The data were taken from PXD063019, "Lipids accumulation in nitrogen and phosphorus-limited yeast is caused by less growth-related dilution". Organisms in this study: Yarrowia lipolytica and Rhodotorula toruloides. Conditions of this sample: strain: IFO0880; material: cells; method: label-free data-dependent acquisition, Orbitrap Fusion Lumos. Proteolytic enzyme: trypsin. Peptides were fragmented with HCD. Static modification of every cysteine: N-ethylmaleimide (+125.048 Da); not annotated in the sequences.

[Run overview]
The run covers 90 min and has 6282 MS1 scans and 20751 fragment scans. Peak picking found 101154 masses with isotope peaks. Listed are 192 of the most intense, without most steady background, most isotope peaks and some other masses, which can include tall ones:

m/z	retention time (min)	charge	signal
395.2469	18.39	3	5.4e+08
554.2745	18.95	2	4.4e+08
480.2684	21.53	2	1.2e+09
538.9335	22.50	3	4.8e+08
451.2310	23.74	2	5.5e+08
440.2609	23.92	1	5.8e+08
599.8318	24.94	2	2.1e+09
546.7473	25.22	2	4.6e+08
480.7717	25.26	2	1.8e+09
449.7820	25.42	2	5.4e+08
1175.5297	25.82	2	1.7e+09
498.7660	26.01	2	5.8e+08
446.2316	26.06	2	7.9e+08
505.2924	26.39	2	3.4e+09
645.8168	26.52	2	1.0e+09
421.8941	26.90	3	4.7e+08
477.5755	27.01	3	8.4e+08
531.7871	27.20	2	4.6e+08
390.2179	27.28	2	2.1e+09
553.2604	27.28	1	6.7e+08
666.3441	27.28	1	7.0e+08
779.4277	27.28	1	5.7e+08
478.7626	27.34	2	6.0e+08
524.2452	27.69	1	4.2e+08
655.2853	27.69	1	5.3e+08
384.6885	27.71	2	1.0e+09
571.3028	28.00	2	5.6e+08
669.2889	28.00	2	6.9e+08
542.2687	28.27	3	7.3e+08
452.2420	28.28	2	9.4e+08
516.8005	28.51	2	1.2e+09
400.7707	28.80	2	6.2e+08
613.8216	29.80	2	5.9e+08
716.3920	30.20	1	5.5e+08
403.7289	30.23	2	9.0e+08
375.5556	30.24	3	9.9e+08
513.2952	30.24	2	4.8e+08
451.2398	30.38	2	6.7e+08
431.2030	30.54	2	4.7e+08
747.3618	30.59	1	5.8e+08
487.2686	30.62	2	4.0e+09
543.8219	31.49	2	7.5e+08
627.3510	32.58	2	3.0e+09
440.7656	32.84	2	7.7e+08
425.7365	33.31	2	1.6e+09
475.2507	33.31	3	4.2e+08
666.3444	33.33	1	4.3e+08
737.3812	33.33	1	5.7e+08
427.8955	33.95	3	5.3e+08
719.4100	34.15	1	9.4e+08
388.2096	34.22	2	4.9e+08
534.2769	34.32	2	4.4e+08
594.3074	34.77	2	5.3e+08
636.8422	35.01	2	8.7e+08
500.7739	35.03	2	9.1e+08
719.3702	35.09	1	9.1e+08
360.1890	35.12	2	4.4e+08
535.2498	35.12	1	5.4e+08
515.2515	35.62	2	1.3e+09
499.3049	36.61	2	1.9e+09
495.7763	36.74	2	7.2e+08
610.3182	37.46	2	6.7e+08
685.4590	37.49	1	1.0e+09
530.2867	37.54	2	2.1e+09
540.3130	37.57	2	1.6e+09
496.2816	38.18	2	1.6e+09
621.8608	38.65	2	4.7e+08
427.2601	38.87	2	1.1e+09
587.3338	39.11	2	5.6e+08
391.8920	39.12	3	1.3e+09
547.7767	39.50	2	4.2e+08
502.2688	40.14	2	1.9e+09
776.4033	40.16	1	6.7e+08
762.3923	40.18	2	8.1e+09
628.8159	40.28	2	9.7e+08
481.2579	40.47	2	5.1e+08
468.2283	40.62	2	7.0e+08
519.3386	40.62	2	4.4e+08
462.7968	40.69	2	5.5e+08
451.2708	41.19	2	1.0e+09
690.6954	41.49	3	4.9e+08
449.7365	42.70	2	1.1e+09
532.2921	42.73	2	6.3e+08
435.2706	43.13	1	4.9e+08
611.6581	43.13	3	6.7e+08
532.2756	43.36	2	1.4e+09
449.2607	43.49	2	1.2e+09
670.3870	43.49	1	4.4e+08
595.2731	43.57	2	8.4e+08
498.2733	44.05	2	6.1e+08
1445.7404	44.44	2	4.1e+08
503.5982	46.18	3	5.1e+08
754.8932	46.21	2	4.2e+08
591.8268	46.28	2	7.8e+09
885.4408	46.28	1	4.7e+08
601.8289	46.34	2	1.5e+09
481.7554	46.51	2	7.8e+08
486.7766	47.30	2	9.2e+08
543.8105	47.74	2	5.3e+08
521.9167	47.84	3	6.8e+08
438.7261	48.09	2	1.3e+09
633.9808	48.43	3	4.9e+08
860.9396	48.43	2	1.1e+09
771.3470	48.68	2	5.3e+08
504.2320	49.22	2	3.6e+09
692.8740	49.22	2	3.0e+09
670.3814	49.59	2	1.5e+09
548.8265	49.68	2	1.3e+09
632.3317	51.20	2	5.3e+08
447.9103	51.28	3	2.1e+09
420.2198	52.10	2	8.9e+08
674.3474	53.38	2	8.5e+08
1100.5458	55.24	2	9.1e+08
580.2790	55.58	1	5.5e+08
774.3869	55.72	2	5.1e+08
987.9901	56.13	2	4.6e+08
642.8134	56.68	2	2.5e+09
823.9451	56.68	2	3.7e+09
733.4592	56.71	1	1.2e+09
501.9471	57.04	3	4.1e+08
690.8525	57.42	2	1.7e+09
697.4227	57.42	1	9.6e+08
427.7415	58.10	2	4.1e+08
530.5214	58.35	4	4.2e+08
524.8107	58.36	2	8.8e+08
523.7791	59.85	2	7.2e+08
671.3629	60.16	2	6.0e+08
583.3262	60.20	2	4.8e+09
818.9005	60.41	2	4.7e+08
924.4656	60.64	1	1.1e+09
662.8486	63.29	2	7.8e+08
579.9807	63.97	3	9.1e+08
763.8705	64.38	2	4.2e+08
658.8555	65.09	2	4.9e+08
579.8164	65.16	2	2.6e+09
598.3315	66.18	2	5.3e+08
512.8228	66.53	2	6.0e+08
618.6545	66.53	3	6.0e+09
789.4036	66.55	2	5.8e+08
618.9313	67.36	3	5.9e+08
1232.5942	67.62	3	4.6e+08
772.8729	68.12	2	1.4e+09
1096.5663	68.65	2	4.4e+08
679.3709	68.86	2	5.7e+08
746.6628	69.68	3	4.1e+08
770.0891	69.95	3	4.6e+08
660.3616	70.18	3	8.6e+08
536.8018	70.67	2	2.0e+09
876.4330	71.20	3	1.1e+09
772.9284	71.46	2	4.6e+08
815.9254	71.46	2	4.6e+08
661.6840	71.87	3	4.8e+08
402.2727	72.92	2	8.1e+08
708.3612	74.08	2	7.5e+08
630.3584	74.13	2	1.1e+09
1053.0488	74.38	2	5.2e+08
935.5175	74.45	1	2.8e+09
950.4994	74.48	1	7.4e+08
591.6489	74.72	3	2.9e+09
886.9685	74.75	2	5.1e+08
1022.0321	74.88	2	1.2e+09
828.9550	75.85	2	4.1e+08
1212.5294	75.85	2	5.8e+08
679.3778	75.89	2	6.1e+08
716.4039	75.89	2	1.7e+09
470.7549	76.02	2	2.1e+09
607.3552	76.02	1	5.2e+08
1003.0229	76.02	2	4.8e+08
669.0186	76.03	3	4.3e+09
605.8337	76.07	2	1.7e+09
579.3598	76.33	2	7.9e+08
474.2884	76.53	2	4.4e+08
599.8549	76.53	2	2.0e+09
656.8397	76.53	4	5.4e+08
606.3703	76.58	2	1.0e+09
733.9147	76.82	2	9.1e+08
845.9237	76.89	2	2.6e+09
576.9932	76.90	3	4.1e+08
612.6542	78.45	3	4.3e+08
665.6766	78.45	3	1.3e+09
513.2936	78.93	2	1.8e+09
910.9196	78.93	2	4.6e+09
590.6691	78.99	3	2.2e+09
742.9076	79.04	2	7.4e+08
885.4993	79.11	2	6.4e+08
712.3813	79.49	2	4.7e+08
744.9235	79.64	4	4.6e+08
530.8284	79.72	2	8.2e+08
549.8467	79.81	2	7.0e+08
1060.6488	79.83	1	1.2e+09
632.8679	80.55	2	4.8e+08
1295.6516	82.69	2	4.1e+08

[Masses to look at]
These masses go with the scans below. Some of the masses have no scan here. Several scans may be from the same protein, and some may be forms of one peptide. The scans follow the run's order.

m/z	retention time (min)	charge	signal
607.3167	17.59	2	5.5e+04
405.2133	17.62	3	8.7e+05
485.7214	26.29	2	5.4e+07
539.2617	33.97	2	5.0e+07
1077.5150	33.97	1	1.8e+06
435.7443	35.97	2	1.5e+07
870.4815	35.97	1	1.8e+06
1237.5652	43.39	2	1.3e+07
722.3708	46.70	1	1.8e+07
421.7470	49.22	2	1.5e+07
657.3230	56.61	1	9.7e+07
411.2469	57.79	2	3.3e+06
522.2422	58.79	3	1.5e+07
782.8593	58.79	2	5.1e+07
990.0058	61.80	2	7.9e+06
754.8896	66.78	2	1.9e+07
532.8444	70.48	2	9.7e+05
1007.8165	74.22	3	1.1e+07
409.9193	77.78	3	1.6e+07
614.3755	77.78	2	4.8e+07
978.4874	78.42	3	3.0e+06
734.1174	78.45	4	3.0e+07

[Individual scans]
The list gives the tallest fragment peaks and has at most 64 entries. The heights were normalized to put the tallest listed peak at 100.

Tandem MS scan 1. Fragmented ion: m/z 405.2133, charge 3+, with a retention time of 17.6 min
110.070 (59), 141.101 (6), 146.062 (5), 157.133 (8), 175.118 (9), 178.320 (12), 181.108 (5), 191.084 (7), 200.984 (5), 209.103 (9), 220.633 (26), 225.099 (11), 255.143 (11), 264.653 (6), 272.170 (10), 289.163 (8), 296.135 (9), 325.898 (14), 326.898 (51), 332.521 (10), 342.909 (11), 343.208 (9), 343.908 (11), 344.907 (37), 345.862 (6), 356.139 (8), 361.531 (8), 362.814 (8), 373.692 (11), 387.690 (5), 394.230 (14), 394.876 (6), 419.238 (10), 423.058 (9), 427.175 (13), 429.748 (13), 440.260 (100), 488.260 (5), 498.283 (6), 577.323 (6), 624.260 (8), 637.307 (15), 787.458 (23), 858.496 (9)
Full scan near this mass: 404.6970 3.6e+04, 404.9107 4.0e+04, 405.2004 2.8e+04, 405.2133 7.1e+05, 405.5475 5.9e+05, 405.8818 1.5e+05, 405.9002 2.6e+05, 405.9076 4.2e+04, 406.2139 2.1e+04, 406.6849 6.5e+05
Putative peptide: MSHAPLHPAPR
Estimated confidence: secure, 99%
Protein: FGENESH: predicted gene_8.231 protein (FGENESH: predicted gene_8.231, A0A0K3CJ44)
Labelled peaks: 110.070 imm. H | 175.118 y(1) | 181.108 internal HA-CO | 191.084 a(2) | 209.103 internal HA | 220.633 y(4)(2+) | 225.099 internal SH | 255.143 y(2)-NH3 | 272.170 y(2) | 289.163 y(5)(2+) | 296.135 internal SHA | 332.521 y(9)(3+) | 343.208 y(3) | 356.139 b(3) | 361.531 y(10)(3+) | 387.690 b(7)(2+) | 394.230 y(7)(2+) | 419.238 internal HAPL | 427.175 b(4) | 429.748 y(8)(2+) | 440.260 y(4) | 498.283 y(9)(2+) | 577.323 y(5) | 637.307 b(6) | 787.458 y(7) | 858.496 y(8)

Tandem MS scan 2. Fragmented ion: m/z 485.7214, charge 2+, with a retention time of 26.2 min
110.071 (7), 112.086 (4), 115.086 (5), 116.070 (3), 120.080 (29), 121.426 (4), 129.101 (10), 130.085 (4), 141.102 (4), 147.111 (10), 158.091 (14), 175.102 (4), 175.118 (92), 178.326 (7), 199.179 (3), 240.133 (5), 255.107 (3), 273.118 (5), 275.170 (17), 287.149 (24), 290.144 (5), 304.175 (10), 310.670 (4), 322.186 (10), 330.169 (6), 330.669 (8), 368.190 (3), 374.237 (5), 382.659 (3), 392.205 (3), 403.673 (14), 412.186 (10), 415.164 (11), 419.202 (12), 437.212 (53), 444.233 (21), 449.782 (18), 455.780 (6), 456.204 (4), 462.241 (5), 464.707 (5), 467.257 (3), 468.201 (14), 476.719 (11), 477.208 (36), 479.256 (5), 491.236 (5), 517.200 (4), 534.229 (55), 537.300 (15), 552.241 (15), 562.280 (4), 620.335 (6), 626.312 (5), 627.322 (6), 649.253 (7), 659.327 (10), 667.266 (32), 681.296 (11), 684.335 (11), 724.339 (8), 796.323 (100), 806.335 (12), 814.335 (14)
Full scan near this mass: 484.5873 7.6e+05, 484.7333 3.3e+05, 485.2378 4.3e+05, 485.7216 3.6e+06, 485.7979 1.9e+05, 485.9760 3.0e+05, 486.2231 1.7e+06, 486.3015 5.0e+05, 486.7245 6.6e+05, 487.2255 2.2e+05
Putative peptide: FRDDFDR
Estimated confidence: secure, 99%
Protein: FGENESH: predicted gene_8.231 protein (FGENESH: predicted gene_8.231, A0A0K3CJ44)
Labelled peaks: 112.086 imm. R-NH3 | 120.080 imm. F | 158.091 y(1)-NH3 | 175.118 y(1) | 273.118 y(2)-NH3 | 287.149 b(2)-NH3 | 290.144 y(2) | 304.175 b(2) | 403.673 y(6)-NH3(2+) | 412.186 y(6)(2+) | 419.202 b(3) | 437.212 y(3) | 476.719 precursor-H2O(2+) | 477.208 precursor-NH3(2+) | 517.200 b(4)-NH3 | 534.229 b(4) | 552.241 y(4) | 649.253 y(5)-H2O | 667.266 y(5) | 681.296 b(5) | 796.323 b(6) | 806.335 y(6)-NH3

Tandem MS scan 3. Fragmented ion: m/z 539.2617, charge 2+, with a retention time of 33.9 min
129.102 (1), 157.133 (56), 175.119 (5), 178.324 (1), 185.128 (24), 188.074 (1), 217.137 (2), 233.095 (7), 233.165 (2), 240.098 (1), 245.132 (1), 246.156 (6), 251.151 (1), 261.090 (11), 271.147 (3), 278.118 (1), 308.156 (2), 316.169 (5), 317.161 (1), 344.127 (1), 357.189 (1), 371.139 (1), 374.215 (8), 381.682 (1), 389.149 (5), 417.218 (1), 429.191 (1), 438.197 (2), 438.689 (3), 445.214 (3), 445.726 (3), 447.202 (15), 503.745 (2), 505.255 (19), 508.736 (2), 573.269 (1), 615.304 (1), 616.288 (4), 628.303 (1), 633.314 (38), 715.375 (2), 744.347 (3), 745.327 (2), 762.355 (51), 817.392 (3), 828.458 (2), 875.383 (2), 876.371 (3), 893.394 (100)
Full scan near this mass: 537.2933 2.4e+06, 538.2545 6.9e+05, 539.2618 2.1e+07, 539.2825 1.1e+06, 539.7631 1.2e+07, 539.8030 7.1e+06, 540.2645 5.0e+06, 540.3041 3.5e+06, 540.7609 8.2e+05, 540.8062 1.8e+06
Putative peptide: AIMEQMQAR
Estimated confidence: secure, 99%
Protein: FGENESH: predicted gene_8.231 protein (FGENESH: predicted gene_8.231, A0A0K3CJ44)
Labelled peaks: 157.133 a(2) | 175.119 y(1) | 185.128 b(2) | 217.137 internal IM-CO | 233.095 internal ME-CO | 245.132 internal IM | 246.156 y(2) | 261.090 internal ME | 316.169 b(3) | 317.161 y(5)(2+) | 357.189 y(3)-NH3 | 371.139 internal MEQ-H2O | 374.215 y(3) | 381.682 y(6)(2+) | 389.149 internal MEQ | 417.218 a(4) | 438.197 y(7)-H2O(2+) | 438.689 y(7)-NH3(2+) | 445.214 b(4) | 447.202 y(7)(2+) | 503.745 y(8)(2+) | 505.255 y(4) | 573.269 b(5) | 616.288 y(5)-NH3 | 633.314 y(5) | 744.347 y(6)-H2O | 745.327 y(6)-NH3 | 762.355 y(6) | 875.383 y(7)-H2O | 876.371 y(7)-NH3 | 893.394 y(7)

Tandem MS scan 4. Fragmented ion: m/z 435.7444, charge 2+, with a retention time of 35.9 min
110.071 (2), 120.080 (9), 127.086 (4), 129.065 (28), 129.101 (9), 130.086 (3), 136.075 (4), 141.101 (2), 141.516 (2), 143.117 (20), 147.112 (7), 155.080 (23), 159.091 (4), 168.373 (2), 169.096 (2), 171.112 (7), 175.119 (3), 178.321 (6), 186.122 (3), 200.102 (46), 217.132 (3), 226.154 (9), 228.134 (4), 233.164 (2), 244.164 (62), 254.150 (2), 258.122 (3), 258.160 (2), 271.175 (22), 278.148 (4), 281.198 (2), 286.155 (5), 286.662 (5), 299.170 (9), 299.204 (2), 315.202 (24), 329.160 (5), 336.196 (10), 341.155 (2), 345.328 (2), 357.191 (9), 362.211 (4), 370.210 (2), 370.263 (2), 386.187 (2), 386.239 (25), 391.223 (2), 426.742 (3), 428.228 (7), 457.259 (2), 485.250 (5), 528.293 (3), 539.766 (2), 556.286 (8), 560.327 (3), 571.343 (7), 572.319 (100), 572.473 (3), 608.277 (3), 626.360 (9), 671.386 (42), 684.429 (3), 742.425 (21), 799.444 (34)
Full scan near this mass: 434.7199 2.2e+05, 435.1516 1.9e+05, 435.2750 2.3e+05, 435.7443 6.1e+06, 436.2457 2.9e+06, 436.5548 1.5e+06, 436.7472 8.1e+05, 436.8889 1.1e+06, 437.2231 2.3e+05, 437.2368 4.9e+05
Putative peptide: AGAVWAAPK
Estimated confidence: secure, 99%
Protein: FGENESH: predicted gene_8.231 protein (FGENESH: predicted gene_8.231, A0A0K3CJ44)
Labelled peaks: 129.065 b(2) | 129.101 y(1)-H2O | 130.086 y(1)-NH3 | 141.101 internal AP-CO | 143.117 internal AV-CO | 147.112 y(1) | 159.091 imm. W | 169.096 internal AP | 171.112 internal AV | 200.102 b(3) | 226.154 y(2)-H2O | 228.134 internal GAV | 244.164 y(2) | 258.122 internal WA | 258.160 internal VW-CO | 271.175 a(4) | 278.148 y(5)-NH3(2+) | 286.155 internal VW | 286.662 y(5)(2+) | 299.170 b(4) | 315.202 y(3) | 329.160 internal WAA | 336.196 y(6)(2+) | 357.191 internal AVW | 386.239 y(4) | 426.742 precursor-H2O(2+) | 428.228 internal AVWA | 485.250 b(5) | 528.293 a(6) | 556.286 b(6) | 572.319 y(5) | 671.386 y(6) | 742.425 y(7) | 799.444 y(8)

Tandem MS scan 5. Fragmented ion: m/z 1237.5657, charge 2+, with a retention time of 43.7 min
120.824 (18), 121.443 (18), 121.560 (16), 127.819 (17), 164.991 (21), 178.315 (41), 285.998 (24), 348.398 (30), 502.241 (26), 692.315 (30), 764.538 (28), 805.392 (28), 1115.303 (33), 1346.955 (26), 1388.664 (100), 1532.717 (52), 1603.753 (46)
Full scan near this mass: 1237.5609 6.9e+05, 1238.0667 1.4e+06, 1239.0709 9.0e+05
Putative peptide: VDDEAGNVAAGSPGETAGALSDSQAGK
Estimated confidence: uncertain, 60%
Protein: FGENESH: predicted gene_8.231 protein (FGENESH: predicted gene_8.231, A0A0K3CJ44), if the peptide is right
Labelled peaks: 692.315 y(7) | 1388.664 y(15) | 1532.717 y(17) | 1603.753 y(18)

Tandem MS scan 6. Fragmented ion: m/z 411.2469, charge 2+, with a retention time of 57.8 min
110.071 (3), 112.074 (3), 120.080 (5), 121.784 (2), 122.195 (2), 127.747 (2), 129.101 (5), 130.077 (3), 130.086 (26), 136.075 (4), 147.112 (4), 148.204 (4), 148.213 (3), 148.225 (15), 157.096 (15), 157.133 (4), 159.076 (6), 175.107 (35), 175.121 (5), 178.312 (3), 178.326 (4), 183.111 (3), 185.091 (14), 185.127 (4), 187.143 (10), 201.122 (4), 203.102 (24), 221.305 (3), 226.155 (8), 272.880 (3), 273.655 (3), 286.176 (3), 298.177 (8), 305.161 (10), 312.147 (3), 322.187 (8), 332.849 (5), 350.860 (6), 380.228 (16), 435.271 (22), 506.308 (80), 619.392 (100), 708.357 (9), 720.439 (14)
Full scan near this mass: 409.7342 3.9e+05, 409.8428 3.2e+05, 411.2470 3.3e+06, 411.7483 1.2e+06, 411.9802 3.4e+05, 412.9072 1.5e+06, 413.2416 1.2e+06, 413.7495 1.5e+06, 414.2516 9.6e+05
Putative peptide: TTLAIFR
Estimated confidence: secure, 99%
Protein: Exostosin family-domain containing protein (AAT19DRAFT_10105, A0A2S9ZZS1)
Labelled peaks: 120.080 imm. F | 157.133 internal LA-CO | 175.107 a(2) | 175.121 y(1) | 185.091 b(2)-H2O | 185.127 internal LA | 203.102 b(2) | 286.176 internal TLA | 298.177 b(3)-H2O | 305.161 y(2)-NH3 | 322.187 y(2) | 435.271 y(3) | 506.308 y(4) | 619.392 y(5) | 720.439 y(6)

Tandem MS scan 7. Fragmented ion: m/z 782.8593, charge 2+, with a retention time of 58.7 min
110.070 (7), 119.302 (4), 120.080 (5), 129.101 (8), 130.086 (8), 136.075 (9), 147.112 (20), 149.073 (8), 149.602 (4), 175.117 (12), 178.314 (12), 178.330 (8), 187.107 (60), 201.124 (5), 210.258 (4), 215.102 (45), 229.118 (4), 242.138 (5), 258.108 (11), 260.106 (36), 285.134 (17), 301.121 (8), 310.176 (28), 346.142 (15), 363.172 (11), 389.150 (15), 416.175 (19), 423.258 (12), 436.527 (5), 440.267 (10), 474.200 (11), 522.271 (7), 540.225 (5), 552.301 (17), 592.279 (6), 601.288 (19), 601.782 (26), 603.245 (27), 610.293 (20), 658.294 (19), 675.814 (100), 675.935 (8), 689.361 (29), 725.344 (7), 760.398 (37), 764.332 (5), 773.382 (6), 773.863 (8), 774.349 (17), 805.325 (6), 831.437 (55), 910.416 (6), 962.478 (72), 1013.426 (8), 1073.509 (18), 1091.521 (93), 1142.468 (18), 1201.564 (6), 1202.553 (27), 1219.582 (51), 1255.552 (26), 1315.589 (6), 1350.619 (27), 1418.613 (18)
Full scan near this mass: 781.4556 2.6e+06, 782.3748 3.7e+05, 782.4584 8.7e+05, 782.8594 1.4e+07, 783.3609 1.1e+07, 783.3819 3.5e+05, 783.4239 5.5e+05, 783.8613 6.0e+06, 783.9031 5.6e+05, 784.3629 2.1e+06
Putative peptide: DVMQEMAAHELYK
Estimated confidence: secure, 99%
Protein: BY PROTMAP: gi|472585335|gb|EMS22889.1| CCR4-NOT transcription complex subunit 2 [Rhodosporidium toruloides NP11] gi|647399555|emb|CDR44413.1| RHTO0S09e03906g1_1 [Rhodosporidium toruloides] (FGENESH: predicted gene_11.184, A0A0K3CM99)
Labelled peaks: 110.070 imm. H | 129.101 y(1)-H2O | 130.086 y(1)-NH3 | 136.075 imm. Y | 147.112 y(1) | 187.107 a(2) | 215.102 b(2) | 258.108 internal QE | 260.106 internal MQ | 310.176 y(2) | 346.142 b(3) | 389.150 internal MQE | 423.258 y(3) | 474.200 b(4) | 552.301 y(4) | 601.288 y(10)-H2O(2+) | 601.782 y(10)-NH3(2+) | 603.245 b(5) | 610.293 y(10)(2+) | 675.814 y(11)(2+) | 689.361 y(5) | 725.344 y(12)(2+) | 760.398 y(6) | 773.863 precursor-H2O(2+) | 774.349 precursor-NH3(2+) | 805.325 b(7) | 831.437 y(7) | 962.478 y(8) | 1013.426 b(9) | 1073.509 y(9)-H2O | 1091.521 y(9) | 1142.468 b(10) | 1201.564 y(10)-H2O | 1202.553 y(10)-NH3 | 1219.582 y(10) | 1255.552 b(11) | 1350.619 y(11) | 1418.613 b(12)

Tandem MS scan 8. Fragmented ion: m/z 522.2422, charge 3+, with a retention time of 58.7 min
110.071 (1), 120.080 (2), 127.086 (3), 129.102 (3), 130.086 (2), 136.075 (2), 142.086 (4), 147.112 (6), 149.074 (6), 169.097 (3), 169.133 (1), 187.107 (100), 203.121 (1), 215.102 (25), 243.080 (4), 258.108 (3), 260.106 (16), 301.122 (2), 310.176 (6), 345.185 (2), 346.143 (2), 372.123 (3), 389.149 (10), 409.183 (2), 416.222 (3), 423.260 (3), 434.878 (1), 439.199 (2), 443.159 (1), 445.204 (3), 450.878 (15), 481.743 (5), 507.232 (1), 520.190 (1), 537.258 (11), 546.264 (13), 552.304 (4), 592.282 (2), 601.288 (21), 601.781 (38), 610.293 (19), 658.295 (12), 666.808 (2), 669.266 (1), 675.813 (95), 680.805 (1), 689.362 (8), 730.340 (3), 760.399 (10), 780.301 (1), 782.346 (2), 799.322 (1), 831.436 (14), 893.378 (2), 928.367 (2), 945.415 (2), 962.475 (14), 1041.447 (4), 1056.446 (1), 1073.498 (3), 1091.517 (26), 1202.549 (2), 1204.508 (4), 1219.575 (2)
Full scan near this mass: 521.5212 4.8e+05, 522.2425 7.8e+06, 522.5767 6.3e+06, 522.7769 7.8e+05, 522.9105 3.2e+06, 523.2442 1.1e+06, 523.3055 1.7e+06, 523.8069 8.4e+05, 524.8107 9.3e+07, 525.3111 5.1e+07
The same neutral mass as scan 7, at another charge and at about the same time. Shared peaks include scan 7's y(5), y(6), y(7), y(8), y(9), y(10), y(10)(2+) and y(11)(2+).
Putative peptide: DVMQEMAAHELYK
Estimated confidence: secure, 99%
Protein: BY PROTMAP: gi|472585335|gb|EMS22889.1| CCR4-NOT transcription complex subunit 2 [Rhodosporidium toruloides NP11] gi|647399555|emb|CDR44413.1| RHTO0S09e03906g1_1 [Rhodosporidium toruloides] (FGENESH: predicted gene_11.184, A0A0K3CM99)
Labelled peaks: 110.071 imm. H | 129.102 y(1)-H2O | 130.086 y(1)-NH3 | 136.075 imm. Y | 147.112 y(1) | 187.107 a(2) | 215.102 b(2) | 258.108 internal QE | 260.106 internal MQ | 310.176 y(2) | 345.185 y(5)(2+) | 346.143 b(3) | 389.149 internal MQE | 409.183 internal AAHE | 416.222 y(7)(2+) | 423.260 y(3) | 450.878 y(11)(3+) | 481.743 y(8)(2+) | 520.190 internal MQEM | 537.258 y(9)-H2O(2+) | 546.264 y(9)(2+) | 552.304 y(4) | 601.288 y(10)-H2O(2+) | 601.781 y(10)-NH3(2+) | 610.293 y(10)(2+) | 666.808 y(11)-H2O(2+) | 675.813 y(11)(2+) | 689.362 y(5) | 760.399 y(6) | 831.436 y(7) | 962.475 y(8) | 1091.517 y(9) | 1202.549 y(10)-NH3 | 1219.575 y(10)

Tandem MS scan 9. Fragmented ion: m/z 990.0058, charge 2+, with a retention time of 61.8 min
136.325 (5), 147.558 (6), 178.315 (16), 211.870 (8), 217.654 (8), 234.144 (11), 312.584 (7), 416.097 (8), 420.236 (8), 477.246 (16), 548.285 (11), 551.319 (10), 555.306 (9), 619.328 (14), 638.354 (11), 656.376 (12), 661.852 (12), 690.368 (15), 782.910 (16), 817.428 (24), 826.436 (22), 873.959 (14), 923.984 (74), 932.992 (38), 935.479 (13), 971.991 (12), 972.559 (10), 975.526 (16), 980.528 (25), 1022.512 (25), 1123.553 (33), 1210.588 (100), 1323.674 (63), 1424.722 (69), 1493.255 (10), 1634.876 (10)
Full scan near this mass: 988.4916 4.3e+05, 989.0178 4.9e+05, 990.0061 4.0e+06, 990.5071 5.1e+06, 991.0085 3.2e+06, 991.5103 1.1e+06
Putative peptide: LSSGPITLSTSSSAAAAGWSK
Estimated confidence: probable, 90%
Protein: FGENESH: predicted gene_8.231 protein (FGENESH: predicted gene_8.231, A0A0K3CJ44)
Labelled peaks: 234.144 y(2) | 420.236 y(3) | 477.246 y(4) | 548.285 y(5) | 619.328 y(6) | 638.354 b(7)-H2O | 656.376 b(7) | 690.368 y(7) | 935.479 y(10) | 1022.512 y(11) | 1123.553 y(12) | 1210.588 y(13) | 1323.674 y(14) | 1424.722 y(15) | 1634.876 y(17)

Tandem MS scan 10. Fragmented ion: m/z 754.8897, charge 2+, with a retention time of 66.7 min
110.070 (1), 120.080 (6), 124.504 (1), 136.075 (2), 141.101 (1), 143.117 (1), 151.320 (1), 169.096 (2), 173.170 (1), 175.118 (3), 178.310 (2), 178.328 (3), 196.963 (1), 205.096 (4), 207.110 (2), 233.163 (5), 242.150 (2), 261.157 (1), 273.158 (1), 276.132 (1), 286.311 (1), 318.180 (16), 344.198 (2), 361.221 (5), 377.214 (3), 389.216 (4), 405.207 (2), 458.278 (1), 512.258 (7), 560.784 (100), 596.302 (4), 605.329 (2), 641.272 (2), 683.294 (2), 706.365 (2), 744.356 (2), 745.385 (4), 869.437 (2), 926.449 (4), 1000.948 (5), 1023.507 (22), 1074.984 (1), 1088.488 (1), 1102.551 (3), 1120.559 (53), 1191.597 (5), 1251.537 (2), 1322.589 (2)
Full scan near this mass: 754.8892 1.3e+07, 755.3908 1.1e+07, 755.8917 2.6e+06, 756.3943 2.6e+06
Putative peptide: FGLAPPGYTLDTTR
Estimated confidence: secure, 99%
Protein: Exostosin family-domain containing protein (AAT19DRAFT_10105, A0A2S9ZZS1)
Labelled peaks: 120.080 imm. F | 136.075 imm. Y | 141.101 internal AP-CO | 169.096 internal AP | 175.118 y(1) | 205.096 b(2) | 242.150 internal GLA | 318.180 b(3) | 361.221 a(4) | 377.214 y(3) | 389.216 b(4) | 512.258 y(9)(2+) | 560.784 y(10)(2+) | 596.302 y(11)(2+) | 605.329 y(5) | 706.365 y(6) | 869.437 y(7) | 926.449 y(8) | 1023.507 y(9) | 1102.551 y(10)-H2O | 1120.559 y(10) | 1191.597 y(11)

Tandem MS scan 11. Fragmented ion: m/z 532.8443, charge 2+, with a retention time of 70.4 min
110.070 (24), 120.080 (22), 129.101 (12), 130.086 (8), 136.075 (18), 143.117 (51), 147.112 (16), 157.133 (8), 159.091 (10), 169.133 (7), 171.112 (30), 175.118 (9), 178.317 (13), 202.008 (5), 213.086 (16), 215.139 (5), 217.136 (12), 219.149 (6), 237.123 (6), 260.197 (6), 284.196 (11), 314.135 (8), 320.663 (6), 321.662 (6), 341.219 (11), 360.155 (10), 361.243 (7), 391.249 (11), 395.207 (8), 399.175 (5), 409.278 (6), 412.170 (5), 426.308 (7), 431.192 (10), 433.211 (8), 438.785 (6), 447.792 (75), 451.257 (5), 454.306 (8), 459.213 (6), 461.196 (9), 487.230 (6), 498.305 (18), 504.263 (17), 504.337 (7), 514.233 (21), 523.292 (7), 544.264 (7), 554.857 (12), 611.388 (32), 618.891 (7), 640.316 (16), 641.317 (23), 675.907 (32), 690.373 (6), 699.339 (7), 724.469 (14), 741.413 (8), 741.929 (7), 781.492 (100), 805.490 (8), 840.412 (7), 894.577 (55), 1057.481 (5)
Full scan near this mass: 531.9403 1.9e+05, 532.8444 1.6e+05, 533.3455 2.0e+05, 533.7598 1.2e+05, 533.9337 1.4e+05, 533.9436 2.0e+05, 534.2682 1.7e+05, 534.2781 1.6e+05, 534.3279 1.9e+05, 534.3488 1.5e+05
Putative peptide: GLLGLLHTIK
Estimated confidence: secure, 99%
Protein: BY PROTMAP: gi|472585335|gb|EMS22889.1| CCR4-NOT transcription complex subunit 2 [Rhodosporidium toruloides NP11] gi|647399555|emb|CDR44413.1| RHTO0S09e03906g1_1 [Rhodosporidium toruloides] (FGENESH: predicted gene_11.184, A0A0K3CM99)
Labelled peaks: 110.070 imm. H | 129.101 y(1)-H2O | 130.086 y(1)-NH3 | 143.117 a(2) | 147.112 y(1) | 171.112 b(2) | 215.139 internal TI | 260.197 y(2) | 284.196 b(3) | 341.219 b(4) | 361.243 y(3) | 391.249 y(7)(2+) | 426.308 a(5) | 438.785 y(8)-H2O(2+) | 447.792 y(8)(2+) | 454.306 b(5) | 498.305 y(4) | 504.337 y(9)(2+) | 611.388 y(5) | 724.469 y(6) | 781.492 y(7) | 805.490 b(8) | 894.577 y(8)

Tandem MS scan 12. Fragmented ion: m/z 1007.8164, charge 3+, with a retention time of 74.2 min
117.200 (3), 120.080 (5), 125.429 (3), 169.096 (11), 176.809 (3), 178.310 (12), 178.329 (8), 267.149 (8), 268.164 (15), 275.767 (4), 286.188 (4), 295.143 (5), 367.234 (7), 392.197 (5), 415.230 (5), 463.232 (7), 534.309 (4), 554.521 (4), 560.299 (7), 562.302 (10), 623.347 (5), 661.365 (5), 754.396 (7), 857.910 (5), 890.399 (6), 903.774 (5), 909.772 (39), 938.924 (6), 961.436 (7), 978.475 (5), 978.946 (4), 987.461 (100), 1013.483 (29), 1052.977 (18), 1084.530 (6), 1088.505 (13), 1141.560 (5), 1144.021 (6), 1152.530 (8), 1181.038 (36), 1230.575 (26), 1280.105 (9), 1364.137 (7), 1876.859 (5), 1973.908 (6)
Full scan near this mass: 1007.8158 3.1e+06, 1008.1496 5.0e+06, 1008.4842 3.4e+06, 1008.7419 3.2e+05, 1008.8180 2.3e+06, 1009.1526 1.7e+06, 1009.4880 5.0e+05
Putative peptide: FFPAVVGQAMPPADDLSHGAPGPSDLNGEK
Estimated confidence: secure, 99%
Protein: FGENESH: predicted gene_8.231 protein (FGENESH: predicted gene_8.231, A0A0K3CJ44)
Labelled peaks: 120.080 imm. F | 169.096 internal PA | 267.149 a(2) | 268.164 internal PAV | 295.143 b(2) | 367.234 internal PAVV | 392.197 b(3) | 415.230 internal FPAV | 463.232 b(4) | 534.309 a(5) | 560.299 y(5) | 562.302 b(5) | 661.365 b(6) | 890.399 y(18)(2+) | 909.772 y(28)(3+) | 938.924 y(19)(2+) | 978.946 y(20)-NH3(2+) | 987.461 y(20)(2+) | 1013.483 y(10) | 1052.977 y(21)(2+) | 1084.530 y(11) | 1088.505 y(22)(2+) | 1141.560 y(12) | 1144.021 y(23)-NH3(2+) | 1152.530 y(23)(2+) | 1181.038 y(24)(2+) | 1230.575 y(25)(2+) | 1280.105 y(26)(2+) | 1364.137 y(28)(2+) | 1876.859 y(19) | 1973.908 y(20)

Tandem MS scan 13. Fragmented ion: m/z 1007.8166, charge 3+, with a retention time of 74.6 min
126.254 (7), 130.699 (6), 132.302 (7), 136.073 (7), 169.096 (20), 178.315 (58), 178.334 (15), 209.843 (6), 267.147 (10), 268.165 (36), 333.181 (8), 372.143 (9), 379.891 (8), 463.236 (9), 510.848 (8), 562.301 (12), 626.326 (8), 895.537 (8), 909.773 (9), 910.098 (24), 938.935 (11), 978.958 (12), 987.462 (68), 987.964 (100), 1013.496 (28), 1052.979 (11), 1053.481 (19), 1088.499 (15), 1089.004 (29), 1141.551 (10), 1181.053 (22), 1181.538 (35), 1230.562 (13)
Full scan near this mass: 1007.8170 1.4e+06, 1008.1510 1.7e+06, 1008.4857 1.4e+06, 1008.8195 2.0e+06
The same precursor as scan 12 and at about the same time. Recurring here: that scan's y(12), y(19)(2+), y(20)(2+), y(21)(2+), y(22)(2+), y(24)(2+), y(25)(2+) and y(28)(3+).
Putative peptide: FFPAVVGQAMPPADDLSHGAPGPSDLNGEK
Estimated confidence: probable, 90%
Protein: FGENESH: predicted gene_8.231 protein (FGENESH: predicted gene_8.231, A0A0K3CJ44)
Labelled peaks: 267.147 a(2) | 268.165 internal PAV | 333.181 y(3) | 463.236 b(4) | 562.301 b(5) | 909.773 y(28)(3+) | 938.935 y(19)(2+) | 978.958 y(20)-NH3(2+) | 987.462 y(20)(2+) | 987.964 y(20)(2+) isotope | 1013.496 y(10) | 1052.979 y(21)(2+) | 1053.481 y(21)(2+) isotope | 1088.499 y(22)(2+) | 1089.004 y(22)(2+) isotope | 1141.551 y(12) | 1181.053 y(24)(2+) | 1230.562 y(25)(2+)

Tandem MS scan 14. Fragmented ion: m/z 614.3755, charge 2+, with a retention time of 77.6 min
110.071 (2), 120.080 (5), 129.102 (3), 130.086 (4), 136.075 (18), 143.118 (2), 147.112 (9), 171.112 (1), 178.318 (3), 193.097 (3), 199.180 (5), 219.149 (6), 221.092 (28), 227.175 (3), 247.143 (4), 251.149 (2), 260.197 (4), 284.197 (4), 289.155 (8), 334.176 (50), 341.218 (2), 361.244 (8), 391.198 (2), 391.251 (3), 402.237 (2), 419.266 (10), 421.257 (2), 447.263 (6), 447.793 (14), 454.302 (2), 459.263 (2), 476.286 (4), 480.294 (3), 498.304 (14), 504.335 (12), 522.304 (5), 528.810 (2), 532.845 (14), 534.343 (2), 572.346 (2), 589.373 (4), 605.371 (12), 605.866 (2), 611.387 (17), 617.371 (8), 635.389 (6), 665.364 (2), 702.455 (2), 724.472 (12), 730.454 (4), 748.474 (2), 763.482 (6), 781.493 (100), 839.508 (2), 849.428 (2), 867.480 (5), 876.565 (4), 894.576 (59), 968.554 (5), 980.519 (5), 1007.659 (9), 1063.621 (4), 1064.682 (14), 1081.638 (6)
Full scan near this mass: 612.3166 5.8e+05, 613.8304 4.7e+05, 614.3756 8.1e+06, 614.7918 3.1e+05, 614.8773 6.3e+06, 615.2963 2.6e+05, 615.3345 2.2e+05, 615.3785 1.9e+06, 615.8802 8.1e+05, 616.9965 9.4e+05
Relative to scan 11, this peptide measures about 163.06 Da heavier. Shared peaks include scan 11's y(4), y(5), y(6), y(7), y(7)(2+), y(8), y(8)(2+) and y(9)(2+). Moved by the same mass: scan 11's b(2) to 334.176 (b(3) here), b(3) to 447.263 (b(4) here), b(5) to 617.371 (b(6) here), b(8) to 968.554 (b(9) here).
Putative peptide: YGLLGLLHTIK
Estimated confidence: secure, 99%
Protein: BY PROTMAP: gi|472585335|gb|EMS22889.1| CCR4-NOT transcription complex subunit 2 [Rhodosporidium toruloides NP11] gi|647399555|emb|CDR44413.1| RHTO0S09e03906g1_1 [Rhodosporidium toruloides] (FGENESH: predicted gene_11.184, A0A0K3CM99)
Labelled peaks: 110.071 imm. H | 129.102 y(1)-H2O | 130.086 y(1)-NH3 | 136.075 imm. Y | 143.118 internal GL-CO | 147.112 y(1) | 171.112 internal GL | 193.097 a(2) | 199.180 internal LL-CO | 221.092 b(2) | 227.175 internal LL | 251.149 internal LH | 260.197 y(2) | 284.197 internal GLL | 334.176 b(3) | 341.218 internal GLLG | 361.244 y(3) | 391.251 y(7)(2+) | 419.266 a(4) | 421.257 internal GLLH | 447.263 b(4) | 447.793 y(8)(2+) | 480.294 y(4)-H2O | 498.304 y(4) | 504.335 y(9)(2+) | 532.845 y(10)(2+) | 589.373 a(6) | 605.371 precursor-H2O(2+) | 605.866 precursor-NH3(2+) | 611.387 y(5) | 617.371 b(6) | 702.455 a(7) | 724.472 y(6) | 730.454 b(7) | 763.482 y(7)-H2O | 781.493 y(7) | 876.565 y(8)-H2O | 894.576 y(8) | 968.554 b(9) | 1007.659 y(9) | 1063.621 b(10)-H2O | 1064.682 y(10) | 1081.638 b(10)

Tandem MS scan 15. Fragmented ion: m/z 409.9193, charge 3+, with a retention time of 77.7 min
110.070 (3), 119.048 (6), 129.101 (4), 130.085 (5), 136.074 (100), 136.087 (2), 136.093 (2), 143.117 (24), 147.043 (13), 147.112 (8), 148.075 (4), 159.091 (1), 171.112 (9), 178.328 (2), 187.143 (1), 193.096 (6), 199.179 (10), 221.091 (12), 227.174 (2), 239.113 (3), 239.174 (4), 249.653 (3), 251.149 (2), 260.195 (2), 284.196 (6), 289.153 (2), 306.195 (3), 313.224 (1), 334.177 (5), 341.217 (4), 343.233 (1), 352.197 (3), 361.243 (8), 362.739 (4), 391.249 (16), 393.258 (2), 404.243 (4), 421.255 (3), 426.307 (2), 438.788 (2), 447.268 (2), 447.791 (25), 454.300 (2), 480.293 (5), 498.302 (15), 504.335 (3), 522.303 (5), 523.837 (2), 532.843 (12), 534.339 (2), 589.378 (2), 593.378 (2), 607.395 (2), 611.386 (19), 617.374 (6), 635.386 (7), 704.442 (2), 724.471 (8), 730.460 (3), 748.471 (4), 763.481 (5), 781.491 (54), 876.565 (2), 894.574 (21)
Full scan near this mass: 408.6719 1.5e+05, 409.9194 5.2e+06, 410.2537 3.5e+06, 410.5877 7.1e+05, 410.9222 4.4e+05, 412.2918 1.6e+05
The same neutral mass as scan 14, in a different charge state and at about the same time. Shared peaks include scan 14's y(5), y(6), y(7), y(7)(2+), y(8), y(8)(2+), y(9)(2+) and y(10)(2+).
Putative peptide: YGLLGLLHTIK
Estimated confidence: secure, 99%
Protein: BY PROTMAP: gi|472585335|gb|EMS22889.1| CCR4-NOT transcription complex subunit 2 [Rhodosporidium toruloides NP11] gi|647399555|emb|CDR44413.1| RHTO0S09e03906g1_1 [Rhodosporidium toruloides] (FGENESH: predicted gene_11.184, A0A0K3CM99)
Labelled peaks: 110.070 imm. H | 129.101 y(1)-H2O | 130.085 y(1)-NH3 | 136.074 imm. Y | 143.117 internal GL-CO | 147.112 y(1) | 171.112 internal GL | 193.096 a(2) | 199.179 internal LL-CO | 221.091 b(2) | 227.174 internal LL | 239.113 internal HT | 249.653 y(4)(2+) | 251.149 internal LH | 260.195 y(2) | 284.196 internal GLL | 306.195 y(5)(2+) | 334.177 b(3) | 341.217 internal GLLG | 343.233 y(3)-H2O | 352.197 internal LHT | 361.243 y(3) | 362.739 y(6)(2+) | 391.249 y(7)(2+) | 404.243 precursor-NH3(3+) | 421.255 internal GLLH | 438.788 y(8)-H2O(2+) | 447.791 y(8)(2+) | 480.293 y(4)-H2O | 498.302 y(4) | 504.335 y(9)(2+) | 523.837 y(10)-H2O(2+) | 532.843 y(10)(2+) | 593.378 y(5)-H2O | 611.386 y(5) | 724.471 y(6) | 763.481 y(7)-H2O | 781.491 y(7) | 876.565 y(8)-H2O | 894.574 y(8)

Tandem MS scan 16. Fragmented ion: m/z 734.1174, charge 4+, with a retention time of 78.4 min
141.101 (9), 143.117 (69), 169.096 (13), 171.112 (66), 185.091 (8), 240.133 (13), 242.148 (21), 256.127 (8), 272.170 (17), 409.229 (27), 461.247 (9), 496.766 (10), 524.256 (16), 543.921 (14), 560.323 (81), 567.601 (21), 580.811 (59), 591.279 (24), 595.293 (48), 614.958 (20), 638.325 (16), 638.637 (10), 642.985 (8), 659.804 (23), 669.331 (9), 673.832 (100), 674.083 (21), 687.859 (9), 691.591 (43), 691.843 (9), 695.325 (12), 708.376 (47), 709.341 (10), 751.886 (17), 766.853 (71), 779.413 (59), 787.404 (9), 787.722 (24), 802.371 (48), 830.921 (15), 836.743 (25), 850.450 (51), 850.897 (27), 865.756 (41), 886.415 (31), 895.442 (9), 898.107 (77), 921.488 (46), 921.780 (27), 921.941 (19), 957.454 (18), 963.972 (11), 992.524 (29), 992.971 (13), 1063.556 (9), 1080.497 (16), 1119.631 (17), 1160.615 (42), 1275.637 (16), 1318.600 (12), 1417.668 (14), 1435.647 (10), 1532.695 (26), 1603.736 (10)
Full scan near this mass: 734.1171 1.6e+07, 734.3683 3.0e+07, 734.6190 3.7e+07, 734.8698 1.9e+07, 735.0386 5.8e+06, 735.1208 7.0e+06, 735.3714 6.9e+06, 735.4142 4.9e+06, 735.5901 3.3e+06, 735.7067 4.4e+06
Putative peptide: AVAPSFSSFLHESAGAVDPAAAAAIADHPR
Estimated confidence: secure, 99%
Protein: FGENESH: predicted gene_8.231 protein (FGENESH: predicted gene_8.231, A0A0K3CJ44)
Labelled peaks: 141.101 internal AP-CO | 143.117 a(2) | 169.096 internal AP | 171.112 b(2) | 185.091 internal PS | 240.133 internal PAA | 242.148 b(3) | 256.127 internal APS | 272.170 y(2) | 409.229 y(3) | 461.247 y(9)(2+) | 496.766 y(10)(2+) | 524.256 y(4) | 580.811 y(12)(2+) | 595.293 y(5) | 638.325 y(13)(2+) | 642.985 y(20)(3+) | 673.832 y(27)(4+) | 674.083 y(27)(4+) isotope | 687.859 y(14)(2+) | 691.591 y(28)(4+) | 691.843 y(28)(4+) isotope | 708.376 y(6) | 751.886 y(16)(2+) | 779.413 y(7) | 787.404 y(17)(2+) | 787.722 y(24)(3+) | 830.921 y(18)(2+) | 836.743 y(25)(3+) | 850.450 y(8) | 865.756 y(26)(3+) | 895.442 y(19)(2+) | 898.107 y(27)(3+) | 921.488 y(9) | 921.780 y(28)(3+) | 963.972 y(20)(2+) | 992.524 y(10) | 1063.556 y(11) | 1160.615 y(12) | 1275.637 y(13)

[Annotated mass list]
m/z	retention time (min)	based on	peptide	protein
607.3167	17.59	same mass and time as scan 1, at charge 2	MSHAPLHPAPR	FGENESH: predicted gene_8.231 protein (A0A0K3CJ44)
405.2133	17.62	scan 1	MSHAPLHPAPR	FGENESH: predicted gene_8.231 protein (A0A0K3CJ44)
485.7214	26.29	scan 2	FRDDFDR	FGENESH: predicted gene_8.231 protein (A0A0K3CJ44)
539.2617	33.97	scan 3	AIMEQMQAR	FGENESH: predicted gene_8.231 protein (A0A0K3CJ44)
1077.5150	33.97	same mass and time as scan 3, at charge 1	AIMEQMQAR	FGENESH: predicted gene_8.231 protein (A0A0K3CJ44)
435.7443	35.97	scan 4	AGAVWAAPK	FGENESH: predicted gene_8.231 protein (A0A0K3CJ44)
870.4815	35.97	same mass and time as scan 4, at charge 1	AGAVWAAPK	FGENESH: predicted gene_8.231 protein (A0A0K3CJ44)
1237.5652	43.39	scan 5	VDDEAGNVAAGSPGETAGALSDSQAGK (uncertain)	FGENESH: predicted gene_8.231 protein (A0A0K3CJ44), if the peptide is right
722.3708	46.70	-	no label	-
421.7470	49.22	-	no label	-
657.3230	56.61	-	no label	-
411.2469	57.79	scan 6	TTLAIFR	Exostosin family-domain containing protein (A0A2S9ZZS1)
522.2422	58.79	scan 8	DVMQEMAAHELYK	BY PROTMAP: gi|472585335|gb|EMS22889.1| CCR4-NOT transcription complex subunit 2 [Rhodosporidium toruloides NP11] gi|647399555|emb|CDR44413.1| RHTO0S09e03906g1_1 [Rhodosporidium toruloides] (A0A0K3CM99)
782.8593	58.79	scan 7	DVMQEMAAHELYK	BY PROTMAP: gi|472585335|gb|EMS22889.1| CCR4-NOT transcription complex subunit 2 [Rhodosporidium toruloides NP11] gi|647399555|emb|CDR44413.1| RHTO0S09e03906g1_1 [Rhodosporidium toruloides] (A0A0K3CM99)
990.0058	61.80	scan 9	LSSGPITLSTSSSAAAAGWSK	FGENESH: predicted gene_8.231 protein (A0A0K3CJ44)
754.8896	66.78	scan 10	FGLAPPGYTLDTTR	Exostosin family-domain containing protein (A0A2S9ZZS1)
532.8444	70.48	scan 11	GLLGLLHTIK	BY PROTMAP: gi|472585335|gb|EMS22889.1| CCR4-NOT transcription complex subunit 2 [Rhodosporidium toruloides NP11] gi|647399555|emb|CDR44413.1| RHTO0S09e03906g1_1 [Rhodosporidium toruloides] (A0A0K3CM99)
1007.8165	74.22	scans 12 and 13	FFPAVVGQAMPPADDLSHGAPGPSDLNGEK	FGENESH: predicted gene_8.231 protein (A0A0K3CJ44)
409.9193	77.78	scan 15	YGLLGLLHTIK	BY PROTMAP: gi|472585335|gb|EMS22889.1| CCR4-NOT transcription complex subunit 2 [Rhodosporidium toruloides NP11] gi|647399555|emb|CDR44413.1| RHTO0S09e03906g1_1 [Rhodosporidium toruloides] (A0A0K3CM99)
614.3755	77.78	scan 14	YGLLGLLHTIK	BY PROTMAP: gi|472585335|gb|EMS22889.1| CCR4-NOT transcription complex subunit 2 [Rhodosporidium toruloides NP11] gi|647399555|emb|CDR44413.1| RHTO0S09e03906g1_1 [Rhodosporidium toruloides] (A0A0K3CM99)
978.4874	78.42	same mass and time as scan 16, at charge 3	AVAPSFSSFLHESAGAVDPAAAAAIADHPR	FGENESH: predicted gene_8.231 protein (A0A0K3CJ44)
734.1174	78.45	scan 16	AVAPSFSSFLHESAGAVDPAAAAAIADHPR	FGENESH: predicted gene_8.231 protein (A0A0K3CJ44)

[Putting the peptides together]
- Scans 1, 2, 3, 4, 9, 12, 13 and 16: 7 peptides of FGENESH: predicted gene_8.231 protein (FGENESH: predicted gene_8.231, A0A0K3CJ44). These scans cover residues 233-253, 288-296, 327-335, 434-440, 520-530, 1199-1228 and 1357-1386 of its 1976 residues. Scan 5 may belong here too.
- Scans 6 and 10: 2 peptides of Exostosin family-domain containing protein (AAT19DRAFT_10105, A0A2S9ZZS1). These scans cover residues 357-363 and 429-442 of its 549 residues.
- Scans 7, 8, 11, 14 and 15: 3 peptides of BY PROTMAP: gi|472585335|gb|EMS22889.1| CCR4-NOT transcription complex subunit 2 [Rhodosporidium toruloides NP11] gi|647399555|emb|CDR44413.1| RHTO0S09e03906g1_1 [Rhodosporidium toruloides] (FGENESH: predicted gene_11.184, A0A0K3CM99). These scans cover residues 347-357 and 443-455 of its 515 residues.